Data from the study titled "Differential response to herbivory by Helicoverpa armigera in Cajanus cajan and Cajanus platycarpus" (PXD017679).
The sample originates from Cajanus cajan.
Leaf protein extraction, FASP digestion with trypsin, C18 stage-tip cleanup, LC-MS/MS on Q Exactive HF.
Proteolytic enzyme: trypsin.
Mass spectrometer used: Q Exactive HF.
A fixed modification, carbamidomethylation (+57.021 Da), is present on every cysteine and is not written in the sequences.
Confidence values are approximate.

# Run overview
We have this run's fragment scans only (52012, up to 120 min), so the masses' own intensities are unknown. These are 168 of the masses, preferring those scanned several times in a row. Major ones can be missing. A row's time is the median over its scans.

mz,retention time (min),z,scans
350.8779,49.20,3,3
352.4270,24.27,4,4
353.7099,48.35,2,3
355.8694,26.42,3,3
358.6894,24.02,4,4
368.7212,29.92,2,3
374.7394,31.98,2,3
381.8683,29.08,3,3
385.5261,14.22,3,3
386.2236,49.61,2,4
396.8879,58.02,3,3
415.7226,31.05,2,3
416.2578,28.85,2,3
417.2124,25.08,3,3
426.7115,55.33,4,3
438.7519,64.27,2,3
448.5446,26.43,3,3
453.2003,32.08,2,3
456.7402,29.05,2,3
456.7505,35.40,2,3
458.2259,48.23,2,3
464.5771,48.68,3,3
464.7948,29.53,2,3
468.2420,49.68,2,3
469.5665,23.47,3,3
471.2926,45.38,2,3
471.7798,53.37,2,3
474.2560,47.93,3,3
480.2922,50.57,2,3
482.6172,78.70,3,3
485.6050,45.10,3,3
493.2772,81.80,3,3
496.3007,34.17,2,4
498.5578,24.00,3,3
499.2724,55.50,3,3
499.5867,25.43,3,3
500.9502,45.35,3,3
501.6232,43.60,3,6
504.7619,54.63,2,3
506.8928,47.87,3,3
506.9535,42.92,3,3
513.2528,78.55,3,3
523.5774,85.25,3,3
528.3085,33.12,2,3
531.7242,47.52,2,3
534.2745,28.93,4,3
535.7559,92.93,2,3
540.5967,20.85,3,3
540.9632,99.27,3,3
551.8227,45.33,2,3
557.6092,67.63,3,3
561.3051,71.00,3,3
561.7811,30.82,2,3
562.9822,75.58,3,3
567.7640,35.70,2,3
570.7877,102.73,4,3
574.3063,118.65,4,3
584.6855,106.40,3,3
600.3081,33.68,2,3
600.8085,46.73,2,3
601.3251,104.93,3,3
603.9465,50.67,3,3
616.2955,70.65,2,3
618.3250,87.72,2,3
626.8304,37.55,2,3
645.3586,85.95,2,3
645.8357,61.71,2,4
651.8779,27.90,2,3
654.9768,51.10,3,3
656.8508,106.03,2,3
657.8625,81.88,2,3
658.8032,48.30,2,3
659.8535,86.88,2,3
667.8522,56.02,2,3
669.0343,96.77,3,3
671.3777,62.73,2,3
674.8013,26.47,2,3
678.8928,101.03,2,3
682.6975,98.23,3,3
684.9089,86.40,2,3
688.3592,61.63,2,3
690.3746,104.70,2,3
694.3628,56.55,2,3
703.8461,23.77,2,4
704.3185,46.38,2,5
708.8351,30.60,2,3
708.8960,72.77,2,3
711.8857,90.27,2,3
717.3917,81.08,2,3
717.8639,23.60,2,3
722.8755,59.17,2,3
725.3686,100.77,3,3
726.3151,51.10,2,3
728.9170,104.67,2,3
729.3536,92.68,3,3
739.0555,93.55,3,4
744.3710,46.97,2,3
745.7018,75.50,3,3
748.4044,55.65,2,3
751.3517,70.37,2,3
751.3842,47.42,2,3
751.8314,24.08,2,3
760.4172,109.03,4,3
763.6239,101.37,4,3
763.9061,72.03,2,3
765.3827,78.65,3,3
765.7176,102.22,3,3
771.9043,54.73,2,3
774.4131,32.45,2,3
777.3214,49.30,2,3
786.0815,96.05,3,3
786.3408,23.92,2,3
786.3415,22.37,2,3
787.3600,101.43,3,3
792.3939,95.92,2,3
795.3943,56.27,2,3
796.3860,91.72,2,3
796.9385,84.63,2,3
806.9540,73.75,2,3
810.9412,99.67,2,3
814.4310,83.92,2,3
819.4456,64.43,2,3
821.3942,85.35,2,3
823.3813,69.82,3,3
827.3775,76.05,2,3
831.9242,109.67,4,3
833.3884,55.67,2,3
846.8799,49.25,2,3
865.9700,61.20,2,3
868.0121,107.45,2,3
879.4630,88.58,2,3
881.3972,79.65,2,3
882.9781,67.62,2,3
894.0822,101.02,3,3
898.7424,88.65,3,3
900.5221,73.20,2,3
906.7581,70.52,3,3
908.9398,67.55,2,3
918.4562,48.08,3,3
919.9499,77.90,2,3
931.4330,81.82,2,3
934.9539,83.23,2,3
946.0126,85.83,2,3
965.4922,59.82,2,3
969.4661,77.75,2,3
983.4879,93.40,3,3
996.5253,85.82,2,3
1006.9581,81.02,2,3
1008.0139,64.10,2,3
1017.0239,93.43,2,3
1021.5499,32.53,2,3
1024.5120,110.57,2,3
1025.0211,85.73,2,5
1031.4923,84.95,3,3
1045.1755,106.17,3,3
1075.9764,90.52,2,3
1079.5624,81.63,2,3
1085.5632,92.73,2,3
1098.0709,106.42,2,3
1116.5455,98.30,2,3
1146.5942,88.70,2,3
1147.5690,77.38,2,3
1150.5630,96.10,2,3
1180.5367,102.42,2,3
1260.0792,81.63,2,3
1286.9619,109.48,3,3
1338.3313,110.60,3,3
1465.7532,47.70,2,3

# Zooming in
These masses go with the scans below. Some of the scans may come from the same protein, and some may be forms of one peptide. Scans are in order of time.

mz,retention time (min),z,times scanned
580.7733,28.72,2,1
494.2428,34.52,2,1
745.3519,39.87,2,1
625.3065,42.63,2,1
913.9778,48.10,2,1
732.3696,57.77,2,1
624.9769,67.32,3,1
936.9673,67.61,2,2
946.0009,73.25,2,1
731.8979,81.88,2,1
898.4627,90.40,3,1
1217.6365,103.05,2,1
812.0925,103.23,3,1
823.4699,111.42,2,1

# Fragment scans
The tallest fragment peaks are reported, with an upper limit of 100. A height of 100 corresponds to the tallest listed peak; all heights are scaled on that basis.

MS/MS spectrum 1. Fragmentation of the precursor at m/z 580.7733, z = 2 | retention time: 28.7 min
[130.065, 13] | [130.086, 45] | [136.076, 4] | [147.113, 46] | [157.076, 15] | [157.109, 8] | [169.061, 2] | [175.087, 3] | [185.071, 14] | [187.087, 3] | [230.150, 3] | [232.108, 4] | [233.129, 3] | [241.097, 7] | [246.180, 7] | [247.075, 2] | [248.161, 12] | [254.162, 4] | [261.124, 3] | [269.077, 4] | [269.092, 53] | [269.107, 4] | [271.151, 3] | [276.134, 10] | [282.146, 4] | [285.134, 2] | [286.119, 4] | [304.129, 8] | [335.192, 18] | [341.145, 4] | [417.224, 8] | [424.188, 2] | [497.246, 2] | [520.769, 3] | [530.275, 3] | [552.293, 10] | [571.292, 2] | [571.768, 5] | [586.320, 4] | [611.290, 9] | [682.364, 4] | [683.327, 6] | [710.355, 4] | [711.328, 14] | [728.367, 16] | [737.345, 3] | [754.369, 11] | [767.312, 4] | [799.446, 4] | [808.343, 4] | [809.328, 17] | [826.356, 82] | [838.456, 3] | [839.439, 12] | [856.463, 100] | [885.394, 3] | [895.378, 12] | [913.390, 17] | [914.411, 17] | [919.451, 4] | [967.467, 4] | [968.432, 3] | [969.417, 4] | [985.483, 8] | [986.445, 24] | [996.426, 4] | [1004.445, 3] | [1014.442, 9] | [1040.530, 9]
Candidate: RPYYMDSTK
Estimated probability: 99%
From: ATP-dependent Clp protease proteolytic subunit (KK1_010453, A0A151TW37)
Fragment matches: 130.086: y1-NH3, 136.076: imm Y, 147.113: y1, 230.150: y2-H2O, 233.129: int PY-CO, 247.075: int MD, 248.161: y2, 254.162: b2, 261.124: int PY, 335.192: y3, 417.224: b3, 424.188: int PYY, 571.768: prec-H2O++, 711.328: b5, 808.343: b6-H2O, 809.328: b6-NH3, 826.356: b6, 885.394: a7, 895.378: b7-H2O, 913.390: b7, 986.445: a8, 996.426: b8-H2O, 1004.445: y8, 1014.442: b8

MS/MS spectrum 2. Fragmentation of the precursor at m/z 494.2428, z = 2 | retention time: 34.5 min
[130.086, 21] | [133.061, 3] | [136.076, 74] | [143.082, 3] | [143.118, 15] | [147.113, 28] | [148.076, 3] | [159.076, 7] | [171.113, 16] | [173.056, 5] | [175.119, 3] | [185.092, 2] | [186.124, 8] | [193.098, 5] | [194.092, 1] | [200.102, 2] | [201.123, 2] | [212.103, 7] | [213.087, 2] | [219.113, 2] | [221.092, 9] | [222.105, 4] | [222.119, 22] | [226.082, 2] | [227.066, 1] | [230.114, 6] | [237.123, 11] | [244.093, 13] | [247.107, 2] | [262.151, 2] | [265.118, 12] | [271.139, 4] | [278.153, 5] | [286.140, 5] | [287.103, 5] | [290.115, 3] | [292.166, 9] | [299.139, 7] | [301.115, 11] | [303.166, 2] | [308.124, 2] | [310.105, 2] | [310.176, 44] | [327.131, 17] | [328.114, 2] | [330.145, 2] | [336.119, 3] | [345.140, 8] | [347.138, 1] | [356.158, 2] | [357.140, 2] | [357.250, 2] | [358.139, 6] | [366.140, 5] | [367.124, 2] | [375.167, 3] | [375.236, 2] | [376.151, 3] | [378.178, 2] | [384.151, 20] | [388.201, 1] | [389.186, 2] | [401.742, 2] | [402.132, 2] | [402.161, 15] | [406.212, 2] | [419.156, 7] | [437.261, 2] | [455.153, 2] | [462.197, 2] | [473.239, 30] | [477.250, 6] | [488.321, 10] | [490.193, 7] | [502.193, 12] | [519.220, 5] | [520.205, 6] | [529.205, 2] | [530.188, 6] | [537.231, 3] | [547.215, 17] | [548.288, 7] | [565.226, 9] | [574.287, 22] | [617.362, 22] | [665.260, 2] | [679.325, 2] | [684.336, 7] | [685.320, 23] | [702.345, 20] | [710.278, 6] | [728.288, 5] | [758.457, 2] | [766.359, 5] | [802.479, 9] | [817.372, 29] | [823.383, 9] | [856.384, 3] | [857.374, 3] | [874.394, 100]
Candidate: LGDQTYYK
Estimated probability: 99%
From: PsbP C-terminal domain-containing protein (KK1_018674, A0A151TAN4)
Fragment matches: 130.086: y1-NH3, 136.076: imm Y, 143.118: a2, 147.113: y1, 171.113: b2, 173.056: int GD, 212.103: int QT-H2O, 230.114: int QT, 237.123: int TY-CO, 244.093: int DQ, 247.107: int TY-H2O, 265.118: int TY, 286.140: b3, 292.166: y2-H2O, 301.115: int GDQ, 310.176: y2, 327.131: int DQT-H2O, 345.140: int DQT, 402.161: int GDQT, 473.239: y3, 574.287: y4, 684.336: y5-H2O, 685.320: y5-NH3, 702.345: y5, 817.372: y6, 856.384: y7-H2O, 857.374: y7-NH3, 874.394: y7

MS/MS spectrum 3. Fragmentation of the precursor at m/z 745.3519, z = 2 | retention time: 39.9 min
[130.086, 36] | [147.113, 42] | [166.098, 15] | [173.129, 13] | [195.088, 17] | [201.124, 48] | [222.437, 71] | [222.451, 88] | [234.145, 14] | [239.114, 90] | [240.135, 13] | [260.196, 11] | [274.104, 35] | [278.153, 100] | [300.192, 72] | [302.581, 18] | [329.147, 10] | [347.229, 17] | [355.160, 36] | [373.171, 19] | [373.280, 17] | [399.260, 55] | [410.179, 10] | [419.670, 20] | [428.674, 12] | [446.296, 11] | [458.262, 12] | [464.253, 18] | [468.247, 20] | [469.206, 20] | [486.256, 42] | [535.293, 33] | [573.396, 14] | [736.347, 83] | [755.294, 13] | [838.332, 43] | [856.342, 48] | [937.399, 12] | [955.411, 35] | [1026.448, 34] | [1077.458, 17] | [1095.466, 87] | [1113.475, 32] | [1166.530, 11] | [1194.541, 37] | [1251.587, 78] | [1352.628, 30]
Candidate: HTGNSEETVASVMK
Estimated probability: 99%
From: ATP-dependent Clp protease proteolytic subunit (KK1_010453, A0A151TW37)
Fragment matches: 130.086: y1-NH3, 147.113: y1, 173.129: int TV-CO, 201.124: int TV, 239.114: b2, 278.153: y2, 410.179: b4, 419.670: b8-H2O++, 428.674: b8++, 464.253: y4, 469.206: b9-H2O++, 535.293: y5, 736.347: prec-H2O++, 755.294: b7, 838.332: b8-H2O, 856.342: b8, 937.399: b9-H2O, 955.411: b9, 1026.448: b10, 1095.466: b11-H2O, 1113.475: b11, 1194.541: b12-H2O, 1251.587: y12, 1352.628: y13

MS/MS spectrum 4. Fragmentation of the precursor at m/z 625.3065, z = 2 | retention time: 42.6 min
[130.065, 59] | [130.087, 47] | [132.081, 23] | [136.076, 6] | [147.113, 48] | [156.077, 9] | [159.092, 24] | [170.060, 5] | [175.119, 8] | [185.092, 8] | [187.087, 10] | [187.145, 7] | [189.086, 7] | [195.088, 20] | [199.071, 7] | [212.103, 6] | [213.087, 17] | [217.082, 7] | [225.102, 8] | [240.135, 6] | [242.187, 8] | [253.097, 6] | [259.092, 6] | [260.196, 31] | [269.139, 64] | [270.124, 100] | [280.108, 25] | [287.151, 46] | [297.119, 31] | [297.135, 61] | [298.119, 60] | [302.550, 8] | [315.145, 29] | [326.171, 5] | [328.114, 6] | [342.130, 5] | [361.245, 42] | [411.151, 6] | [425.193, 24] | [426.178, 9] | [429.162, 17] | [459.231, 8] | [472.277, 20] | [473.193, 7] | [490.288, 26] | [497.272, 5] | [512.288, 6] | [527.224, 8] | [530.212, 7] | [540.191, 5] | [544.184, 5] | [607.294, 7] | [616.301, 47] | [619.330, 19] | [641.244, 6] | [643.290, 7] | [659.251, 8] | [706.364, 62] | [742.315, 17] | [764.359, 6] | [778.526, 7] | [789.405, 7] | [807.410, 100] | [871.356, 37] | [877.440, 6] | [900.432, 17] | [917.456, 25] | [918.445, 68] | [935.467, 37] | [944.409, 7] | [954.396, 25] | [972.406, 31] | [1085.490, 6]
Candidate: QWQTSEETLK
Estimated probability: 99%
From: PsbP C-terminal domain-containing protein (KK1_018674, A0A151TAN4)
Fragment matches: 130.087: y1-NH3, 147.113: y1, 159.092: imm W, 189.086: int TS, 199.071: int SE-H2O, 217.082: int SE, 242.187: y2-H2O, 259.092: int EE, 260.196: y2, 287.151: a2, 297.135: b2-H2O, 298.119: b2-NH3, 315.145: b2, 361.245: y3, 425.193: b3-H2O, 426.178: b3-NH3, 459.231: y8-H2O++, 472.277: y4-H2O, 490.288: y4, 527.224: b4-NH3, 616.301: prec-H2O++, 619.330: y5, 706.364: y6, 742.315: b6-H2O, 789.405: y7-H2O, 807.410: y7, 871.356: b7-H2O, 917.456: y8-H2O, 918.445: y8-NH3, 935.467: y8, 972.406: b8-H2O, 1085.490: b9-H2O

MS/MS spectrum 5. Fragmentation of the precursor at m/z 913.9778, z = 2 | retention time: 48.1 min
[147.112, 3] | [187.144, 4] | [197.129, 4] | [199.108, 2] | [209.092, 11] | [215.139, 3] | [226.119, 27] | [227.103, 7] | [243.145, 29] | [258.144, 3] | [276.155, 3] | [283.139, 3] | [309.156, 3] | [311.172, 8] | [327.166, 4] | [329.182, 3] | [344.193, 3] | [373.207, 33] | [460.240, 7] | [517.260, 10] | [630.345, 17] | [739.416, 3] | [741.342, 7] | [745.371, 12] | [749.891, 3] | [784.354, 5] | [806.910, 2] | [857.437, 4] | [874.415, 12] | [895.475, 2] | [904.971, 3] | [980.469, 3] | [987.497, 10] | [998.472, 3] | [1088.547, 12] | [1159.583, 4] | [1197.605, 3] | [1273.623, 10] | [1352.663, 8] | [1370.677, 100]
Candidate: LTNKPNATIEDIGSPEK
Estimated probability: 99%
From: PsbP C-terminal domain-containing protein (KK1_018674, A0A151TAN4)
Fragment matches: 147.112: y1, 187.144: a2, 197.129: b2-H2O, 199.108: int PE-CO, 209.092: int PE-H2O, 215.139: b2, 227.103: int PE, 243.145: int NK, 258.144: y2-H2O, 276.155: y2, 283.139: int PNA, 311.172: b3-H2O, 329.182: b3, 344.193: int TNK, 373.207: y3, 460.240: y4, 517.260: y5, 630.345: y6, 745.371: y7, 749.891: y14++, 806.910: y15++, 857.437: y16++, 874.415: y8, 904.971: prec-H2O++, 987.497: y9, 1088.547: y10, 1159.583: y11, 1197.605: b11, 1273.623: y12, 1352.663: y13-H2O, 1370.677: y13

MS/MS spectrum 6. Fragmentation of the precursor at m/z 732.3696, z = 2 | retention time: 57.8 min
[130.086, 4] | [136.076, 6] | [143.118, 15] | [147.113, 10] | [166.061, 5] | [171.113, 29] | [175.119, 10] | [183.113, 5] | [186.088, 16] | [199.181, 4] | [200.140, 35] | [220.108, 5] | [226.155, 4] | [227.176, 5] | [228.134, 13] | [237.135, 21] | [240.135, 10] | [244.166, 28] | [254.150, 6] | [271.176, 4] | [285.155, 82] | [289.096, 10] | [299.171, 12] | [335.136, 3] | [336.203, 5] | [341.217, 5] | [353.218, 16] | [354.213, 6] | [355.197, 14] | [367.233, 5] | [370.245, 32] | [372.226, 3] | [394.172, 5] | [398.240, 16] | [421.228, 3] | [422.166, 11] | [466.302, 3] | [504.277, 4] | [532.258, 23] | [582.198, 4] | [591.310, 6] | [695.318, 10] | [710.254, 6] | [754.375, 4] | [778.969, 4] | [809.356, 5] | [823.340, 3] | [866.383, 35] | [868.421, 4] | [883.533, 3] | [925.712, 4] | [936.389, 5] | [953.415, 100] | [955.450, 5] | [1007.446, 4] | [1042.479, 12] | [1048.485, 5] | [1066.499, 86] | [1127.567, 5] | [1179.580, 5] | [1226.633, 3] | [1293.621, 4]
Candidate: VANILSGNYCQPK
Estimated probability: 99%
From: PsbP C-terminal domain-containing protein (KK1_018674, A0A151TAN4)
Fragment matches: 130.086: y1-NH3, 136.076: imm Y, 143.118: a2, 147.113: y1, 171.113: b2, 186.088: int AN, 199.181: int IL-CO, 200.140: int NI-CO, 226.155: y2-H2O, 227.176: int IL, 228.134: int NI, 244.166: y2, 285.155: b3, 289.096: int CQ, 299.171: int ANI, 335.136: int GNY, 341.217: int NIL, 354.213: y3-H2O, 355.197: y3-NH3, 370.245: a4, 372.226: y3, 398.240: b4, 422.166: int SGNY, 532.258: y4, 695.318: y5, 809.356: y6, 866.383: y7, 936.389: y8-NH3, 953.415: y8, 1048.485: y9-H2O, 1066.499: y9, 1179.580: y10, 1293.621: y11

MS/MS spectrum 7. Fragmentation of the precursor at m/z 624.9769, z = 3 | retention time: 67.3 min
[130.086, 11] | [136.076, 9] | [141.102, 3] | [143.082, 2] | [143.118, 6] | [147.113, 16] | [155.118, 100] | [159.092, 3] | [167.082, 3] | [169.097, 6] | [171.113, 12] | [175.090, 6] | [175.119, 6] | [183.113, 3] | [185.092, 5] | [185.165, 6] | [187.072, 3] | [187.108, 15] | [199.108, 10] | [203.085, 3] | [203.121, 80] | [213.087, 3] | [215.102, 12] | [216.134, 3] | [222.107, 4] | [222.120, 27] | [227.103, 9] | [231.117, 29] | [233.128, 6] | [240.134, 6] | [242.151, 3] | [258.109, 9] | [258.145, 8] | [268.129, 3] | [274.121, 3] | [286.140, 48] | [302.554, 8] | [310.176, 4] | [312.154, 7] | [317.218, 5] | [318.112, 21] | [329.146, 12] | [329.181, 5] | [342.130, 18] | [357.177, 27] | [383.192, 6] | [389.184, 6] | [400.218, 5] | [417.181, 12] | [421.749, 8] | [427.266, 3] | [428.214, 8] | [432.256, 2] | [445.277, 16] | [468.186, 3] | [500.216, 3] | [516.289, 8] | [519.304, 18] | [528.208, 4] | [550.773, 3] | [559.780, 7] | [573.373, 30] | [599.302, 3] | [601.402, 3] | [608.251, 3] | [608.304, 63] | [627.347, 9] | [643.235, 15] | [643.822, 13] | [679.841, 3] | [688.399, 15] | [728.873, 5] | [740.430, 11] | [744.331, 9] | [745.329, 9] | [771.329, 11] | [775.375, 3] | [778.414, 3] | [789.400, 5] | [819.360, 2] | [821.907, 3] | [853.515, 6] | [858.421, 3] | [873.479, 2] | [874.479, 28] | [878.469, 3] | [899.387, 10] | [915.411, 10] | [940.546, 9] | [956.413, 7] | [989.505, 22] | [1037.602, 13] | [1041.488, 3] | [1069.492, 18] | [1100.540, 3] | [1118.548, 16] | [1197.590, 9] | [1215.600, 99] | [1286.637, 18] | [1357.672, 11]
Candidate: VMADVAAPEDWDKGAGIK
Estimated probability: 99%
From: ATP-dependent Clp protease proteolytic subunit (KK1_010453, A0A151TW37)
Fragment matches: 130.086: y1-NH3, 141.102: int AP-CO, 143.082: int AA, 143.118: int VA-CO, 147.113: y1, 159.092: imm W, 169.097: int AP, 171.113: int VA, 175.090: int MA-CO, 187.072: int AD, 187.108: int DV-CO, 199.108: int PE-CO, 203.085: int MA, 203.121: a2, 215.102: int DV, 227.103: int PE, 231.117: b2, 240.134: int AAP, 242.151: int VAA, 286.140: int ADV, 317.218: y3, 318.112: int MAD, 342.130: int PED, 357.177: int ADVA, 389.184: a4, 417.181: b4, 445.277: y5, 528.208: int PEDW, 550.773: y10-H2O++, 559.780: y10++, 573.373: y6, 599.302: y11-H2O++, 608.304: y11++, 643.235: int PEDWD, 643.822: y12++, 688.399: y7, 728.873: y14++, 771.329: int PEDWDK, 821.907: y16++, 874.479: y8, 989.505: y9, 1100.540: y10-H2O, 1118.548: y10, 1197.590: y11-H2O, 1215.600: y11, 1286.637: y12, 1357.672: y13

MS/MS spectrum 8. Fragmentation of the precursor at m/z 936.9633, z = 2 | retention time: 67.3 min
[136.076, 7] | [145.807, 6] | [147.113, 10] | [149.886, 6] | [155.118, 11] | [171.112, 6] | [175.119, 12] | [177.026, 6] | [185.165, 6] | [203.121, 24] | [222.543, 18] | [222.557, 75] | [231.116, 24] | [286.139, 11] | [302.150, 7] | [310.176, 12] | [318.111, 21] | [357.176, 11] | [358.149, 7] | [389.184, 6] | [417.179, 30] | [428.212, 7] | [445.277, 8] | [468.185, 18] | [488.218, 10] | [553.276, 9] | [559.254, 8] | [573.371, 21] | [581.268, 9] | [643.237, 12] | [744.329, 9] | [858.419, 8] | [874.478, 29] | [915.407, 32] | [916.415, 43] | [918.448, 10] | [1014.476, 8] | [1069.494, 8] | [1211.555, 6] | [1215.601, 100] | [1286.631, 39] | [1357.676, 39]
The same neutral mass as scan 7, in a different charge state and at about the same time. Recurring here: scan 7's b4, y1, y5, y6, y8, y11, y12 and y13.
Candidate: VMADVAAPEDWDKGAGIK
Estimated probability: 99%
From: ATP-dependent Clp protease proteolytic subunit (KK1_010453, A0A151TW37)
Fragment matches: 147.113: y1, 171.112: int VA, 203.121: a2, 231.116: b2, 286.139: int ADV, 302.150: b3, 318.111: int MAD, 357.176: int ADVA, 389.184: a4, 417.179: b4, 445.277: y5, 573.371: y6, 643.237: int PEDWD, 874.478: y8, 1215.601: y11, 1286.631: y12, 1357.676: y13

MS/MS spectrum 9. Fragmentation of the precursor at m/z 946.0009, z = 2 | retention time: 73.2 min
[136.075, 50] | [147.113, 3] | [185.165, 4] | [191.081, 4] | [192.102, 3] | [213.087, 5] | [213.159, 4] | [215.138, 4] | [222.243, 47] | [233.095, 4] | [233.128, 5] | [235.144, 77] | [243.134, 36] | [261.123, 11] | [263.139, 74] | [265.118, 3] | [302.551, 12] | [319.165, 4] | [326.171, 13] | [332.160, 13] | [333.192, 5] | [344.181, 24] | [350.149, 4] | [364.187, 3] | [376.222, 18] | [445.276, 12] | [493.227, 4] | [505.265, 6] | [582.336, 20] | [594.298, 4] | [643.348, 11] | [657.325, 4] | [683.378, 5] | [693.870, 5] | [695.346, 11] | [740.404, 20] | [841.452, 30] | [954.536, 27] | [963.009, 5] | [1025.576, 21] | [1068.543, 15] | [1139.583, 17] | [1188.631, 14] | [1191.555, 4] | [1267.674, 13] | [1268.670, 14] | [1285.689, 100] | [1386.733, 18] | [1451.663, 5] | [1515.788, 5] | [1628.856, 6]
Candidate: YVLETPYALTGTHNLAK
Estimated probability: 99%
From: PsbP C-terminal domain-containing protein (KK1_018674, A0A151TAN4)
Fragment matches: 136.075: imm Y, 147.113: y1, 185.165: int VL-CO, 213.159: int VL, 215.138: int LT, 233.128: int PY-CO, 235.144: a2, 243.134: int LE, 261.123: int PY, 263.139: b2, 326.171: int LET-H2O, 332.160: int PYA, 344.181: int LET, 376.222: b3, 445.276: y4, 505.265: b4, 582.336: y5, 643.348: y12++, 683.378: y6, 693.870: y13++, 740.404: y7, 841.452: y8, 954.536: y9, 1025.576: y10, 1188.631: y11, 1267.674: y12-H2O, 1268.670: y12-NH3, 1285.689: y12, 1386.733: y13, 1515.788: y14, 1628.856: y15

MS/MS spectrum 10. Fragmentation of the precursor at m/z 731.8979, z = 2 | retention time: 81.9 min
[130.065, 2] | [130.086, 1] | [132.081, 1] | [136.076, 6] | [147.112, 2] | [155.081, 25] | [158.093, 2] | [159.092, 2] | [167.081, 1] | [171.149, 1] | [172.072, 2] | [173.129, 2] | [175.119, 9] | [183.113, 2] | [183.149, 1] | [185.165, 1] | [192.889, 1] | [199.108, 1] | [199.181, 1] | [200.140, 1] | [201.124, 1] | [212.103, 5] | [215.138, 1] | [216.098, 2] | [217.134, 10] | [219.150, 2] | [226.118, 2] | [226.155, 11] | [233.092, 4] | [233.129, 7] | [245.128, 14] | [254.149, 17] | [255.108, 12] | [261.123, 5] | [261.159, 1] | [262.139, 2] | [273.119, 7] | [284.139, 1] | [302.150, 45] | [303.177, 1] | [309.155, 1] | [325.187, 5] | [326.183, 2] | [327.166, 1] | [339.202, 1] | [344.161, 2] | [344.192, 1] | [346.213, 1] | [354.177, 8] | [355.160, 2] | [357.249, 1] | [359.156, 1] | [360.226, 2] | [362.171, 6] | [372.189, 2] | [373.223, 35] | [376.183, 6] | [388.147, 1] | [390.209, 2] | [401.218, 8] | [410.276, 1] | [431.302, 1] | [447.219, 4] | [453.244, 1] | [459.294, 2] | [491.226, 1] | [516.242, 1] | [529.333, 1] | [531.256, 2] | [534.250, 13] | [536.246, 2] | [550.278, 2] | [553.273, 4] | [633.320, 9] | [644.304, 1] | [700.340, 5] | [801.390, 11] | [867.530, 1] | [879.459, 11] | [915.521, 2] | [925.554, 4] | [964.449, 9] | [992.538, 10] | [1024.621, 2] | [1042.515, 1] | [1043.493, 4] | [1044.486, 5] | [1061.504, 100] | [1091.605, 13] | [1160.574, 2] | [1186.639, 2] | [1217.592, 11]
Candidate: GNTVVLFVVSANDK
Estimated probability: 99%
From: PsbP C-terminal domain-containing protein (KK1_018674, A0A151TAN4)
Fragment matches: 130.086: y1-NH3, 147.112: y1, 172.072: b2, 255.108: b3-H2O, 262.139: y2, 273.119: b3, 344.192: a4, 346.213: int FVV, 354.177: b4-H2O, 355.160: b4-NH3, 359.156: y3-NH3, 360.226: int VLF, 372.189: b4, 376.183: y3, 388.147: int SAND, 447.219: y4, 453.244: b5-H2O, 459.294: int VVLF, 516.242: y5-H2O, 534.250: y5, 633.320: y6, 879.459: y8, 992.538: y9, 1091.605: y10
Looks chimeric with: FPGVPYTFYSQR, 2+, precursor 731.36. Ions: 175.119: y1, 245.128: b2, 302.150: b3, 303.177: y2, 390.209: y3, 401.218: b4, 553.273: y4, 700.340: y5, 801.390: y6, 964.449: y7, 1061.504: y8, 1160.574: y9, 1217.592: y10

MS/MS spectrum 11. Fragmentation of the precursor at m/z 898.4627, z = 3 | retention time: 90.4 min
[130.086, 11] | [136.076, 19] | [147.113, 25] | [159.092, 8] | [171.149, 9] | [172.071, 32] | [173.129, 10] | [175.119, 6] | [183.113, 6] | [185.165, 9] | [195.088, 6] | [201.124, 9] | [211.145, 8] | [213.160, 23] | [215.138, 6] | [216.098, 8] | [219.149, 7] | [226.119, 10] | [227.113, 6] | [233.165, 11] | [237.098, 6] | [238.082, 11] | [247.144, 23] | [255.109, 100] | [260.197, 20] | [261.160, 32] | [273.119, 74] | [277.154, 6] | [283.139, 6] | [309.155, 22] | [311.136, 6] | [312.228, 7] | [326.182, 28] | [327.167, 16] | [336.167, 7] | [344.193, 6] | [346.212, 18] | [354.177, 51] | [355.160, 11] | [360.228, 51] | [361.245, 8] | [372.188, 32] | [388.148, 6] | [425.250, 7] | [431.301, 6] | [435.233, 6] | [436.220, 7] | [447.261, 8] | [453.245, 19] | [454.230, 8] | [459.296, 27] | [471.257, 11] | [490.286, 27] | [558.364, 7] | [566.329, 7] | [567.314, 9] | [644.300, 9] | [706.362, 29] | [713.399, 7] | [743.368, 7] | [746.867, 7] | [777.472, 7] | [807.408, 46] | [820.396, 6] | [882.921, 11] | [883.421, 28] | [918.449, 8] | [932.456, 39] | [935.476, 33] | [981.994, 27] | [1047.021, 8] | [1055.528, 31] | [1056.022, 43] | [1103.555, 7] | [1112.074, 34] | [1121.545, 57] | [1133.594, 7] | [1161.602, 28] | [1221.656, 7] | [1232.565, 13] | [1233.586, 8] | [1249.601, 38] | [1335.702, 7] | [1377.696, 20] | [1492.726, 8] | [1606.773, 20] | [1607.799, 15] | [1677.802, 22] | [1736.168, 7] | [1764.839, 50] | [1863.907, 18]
Against scan 10, the neutral mass is about 1230.59 Da heavier. Recurring here: that scan's b2, b3, b4 and y1. Shifted by that mass: scan 10's y2 to 1492.726 (y12 here), y3 to 1606.773 (y13 here), y4 to 1677.802 (y14 here), y5 to 1764.839 (y15 here), y6 to 1863.907 (y16 here).
Candidate: GNTVVLFVVSANDKQWQTSEETLK
Estimated probability: 99%
From: PsbP C-terminal domain-containing protein (KK1_018674, A0A151TAN4)
Fragment matches: 130.086: y1-NH3, 147.113: y1, 159.092: imm W, 172.071: b2, 173.129: int TV-CO, 183.113: int TV-H2O, 185.165: int VL-CO, 201.124: int TV, 213.160: int VL, 215.138: int TL, 216.098: int NT, 219.149: int FV-CO, 233.165: int LF-CO, 247.144: int FV, 255.109: b3-H2O, 260.197: y2, 261.160: int LF, 273.119: b3, 312.228: int VVL, 344.193: a4, 346.212: int FVV, 354.177: b4-H2O, 355.160: b4-NH3, 360.228: int VLF, 361.245: y3, 372.188: b4, 388.148: int SAND, 453.245: b5-H2O, 454.230: b5-NH3, 459.296: int VVLF, 471.257: b5, 490.286: y4, 566.329: b6-H2O, 567.314: b6-NH3, 706.362: y6, 713.399: b7-H2O, 746.867: y12++, 807.408: y7, 882.921: y15++, 918.449: y8-NH3, 932.456: y16++, 935.476: y8, 981.994: y17++, 1047.021: y18-NH3++, 1055.528: y18++, 1056.022: y18++ M+1, 1112.074: y19++, 1121.545: y9, 1161.602: y20++, 1249.601: y10, 1377.696: y11, 1492.726: y12, 1606.773: y13, 1677.802: y14, 1764.839: y15, 1863.907: y16

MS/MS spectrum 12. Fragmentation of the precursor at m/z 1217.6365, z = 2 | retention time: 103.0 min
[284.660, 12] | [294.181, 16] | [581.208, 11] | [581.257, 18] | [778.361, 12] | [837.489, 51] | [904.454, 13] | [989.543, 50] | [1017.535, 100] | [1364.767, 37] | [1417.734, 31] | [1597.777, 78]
Candidate: REVEVGSFLPPSPSDPSFVLFK
Estimated probability: 60%
Other candidates: something else [40%]
From: PsbP C-terminal domain-containing protein (KK1_018674, A0A151TAN4), if the peptide is right
Fragment matches: 294.181: y2, 581.257: int PPSPSD, 837.489: y7, 904.454: b8, 989.543: a9, 1017.535: b9, 1417.734: y13, 1597.777: b15

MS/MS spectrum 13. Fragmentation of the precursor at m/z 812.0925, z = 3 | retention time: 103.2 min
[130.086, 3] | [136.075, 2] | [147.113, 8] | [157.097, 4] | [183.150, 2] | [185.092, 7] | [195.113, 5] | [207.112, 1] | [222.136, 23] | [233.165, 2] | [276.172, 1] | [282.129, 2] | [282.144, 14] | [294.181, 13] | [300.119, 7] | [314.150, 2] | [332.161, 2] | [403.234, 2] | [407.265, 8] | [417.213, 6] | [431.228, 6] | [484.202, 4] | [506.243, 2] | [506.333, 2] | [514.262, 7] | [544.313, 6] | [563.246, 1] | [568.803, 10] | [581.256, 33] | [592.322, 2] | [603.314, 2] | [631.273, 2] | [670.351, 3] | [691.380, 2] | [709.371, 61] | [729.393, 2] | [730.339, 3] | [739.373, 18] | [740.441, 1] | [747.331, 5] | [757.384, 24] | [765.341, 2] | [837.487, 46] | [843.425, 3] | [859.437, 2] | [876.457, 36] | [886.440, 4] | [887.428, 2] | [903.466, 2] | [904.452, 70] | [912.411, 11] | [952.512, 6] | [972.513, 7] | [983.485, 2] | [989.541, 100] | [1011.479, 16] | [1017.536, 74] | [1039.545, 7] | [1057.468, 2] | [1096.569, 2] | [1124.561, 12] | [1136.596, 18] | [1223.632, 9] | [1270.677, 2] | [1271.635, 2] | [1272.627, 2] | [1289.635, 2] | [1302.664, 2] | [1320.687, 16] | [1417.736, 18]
Candidate: REVEVGSFLPPSPSDPSFVLFK
Estimated probability: 99%
From: PsbP C-terminal domain-containing protein (KK1_018674, A0A151TAN4)
Fragment matches: 130.086: y1-NH3, 147.113: y1, 157.097: int VG, 185.092: int PS, 195.113: int PP, 276.172: y2-H2O, 282.144: int PPS, 294.181: y2, 300.119: int PSD, 314.150: int PSF-H2O, 332.161: int PSF, 407.265: y3, 431.228: int PSFV, 484.202: int PSPSD, 506.333: y4, 514.262: b4, 544.313: int PSFVL, 568.803: y10++, 581.256: int PPSPSD, 603.314: y11-H2O++, 631.273: int PSDPSF, 670.351: b6, 691.380: int PSFVLF, 709.371: y13++, 729.393: a7, 739.373: b7-H2O, 740.441: y6, 757.384: b7, 837.487: y7, 876.457: a8, 886.440: b8-H2O, 887.428: b8-NH3, 904.452: b8, 952.512: y8, 989.541: a9, 1017.536: b9, 1039.545: y9, 1096.569: b10-H2O, 1136.596: y10, 1223.632: y11, 1302.664: y12-H2O, 1320.687: y12, 1417.736: y13

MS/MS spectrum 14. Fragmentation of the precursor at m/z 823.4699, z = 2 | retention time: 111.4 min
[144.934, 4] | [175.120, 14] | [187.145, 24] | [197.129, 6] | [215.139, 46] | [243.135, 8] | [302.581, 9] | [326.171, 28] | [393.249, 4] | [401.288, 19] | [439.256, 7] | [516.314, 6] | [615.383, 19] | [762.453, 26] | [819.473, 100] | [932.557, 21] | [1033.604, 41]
Candidate: none found

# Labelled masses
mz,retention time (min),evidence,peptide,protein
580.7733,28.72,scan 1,RPYYMDSTK,ATP-dependent Clp protease proteolytic subunit (A0A151TW37)
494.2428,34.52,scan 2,LGDQTYYK,PsbP C-terminal domain-containing protein (A0A151TAN4)
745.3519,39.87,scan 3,HTGNSEETVASVMK,ATP-dependent Clp protease proteolytic subunit (A0A151TW37)
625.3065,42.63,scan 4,QWQTSEETLK,PsbP C-terminal domain-containing protein (A0A151TAN4)
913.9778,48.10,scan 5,LTNKPNATIEDIGSPEK,PsbP C-terminal domain-containing protein (A0A151TAN4)
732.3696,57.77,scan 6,VANILSGNYCQPK,PsbP C-terminal domain-containing protein (A0A151TAN4)
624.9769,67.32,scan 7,VMADVAAPEDWDKGAGIK,ATP-dependent Clp protease proteolytic subunit (A0A151TW37)
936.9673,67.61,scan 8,VMADVAAPEDWDKGAGIK,ATP-dependent Clp protease proteolytic subunit (A0A151TW37)
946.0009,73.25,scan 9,YVLETPYALTGTHNLAK,PsbP C-terminal domain-containing protein (A0A151TAN4)
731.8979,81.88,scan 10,GNTVVLFVVSANDK,PsbP C-terminal domain-containing protein (A0A151TAN4)
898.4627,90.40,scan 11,GNTVVLFVVSANDKQWQTSEETLK,PsbP C-terminal domain-containing protein (A0A151TAN4)
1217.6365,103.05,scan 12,REVEVGSFLPPSPSDPSFVLFK (uncertain),"PsbP C-terminal domain-containing protein (A0A151TAN4), if the peptide is right"
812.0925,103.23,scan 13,REVEVGSFLPPSPSDPSFVLFK,PsbP C-terminal domain-containing protein (A0A151TAN4)
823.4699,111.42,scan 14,unassigned,-

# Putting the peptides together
- Scans 1, 3, 7 and 8: 3 peptides of ATP-dependent Clp protease proteolytic subunit (KK1_010453, A0A151TW37). These scans cover residues 267-289 and 307-324 of its 329 residues.
- Scans 2, 4, 5, 6, 9, 10, 11 and 13: 8 peptides of PsbP C-terminal domain-containing protein (KK1_018674, A0A151TAN4). These scans cover residues 71-92, 122-134, 162-178, 205-229 and 234-257 of its 265 residues. Scan 12 may belong here too.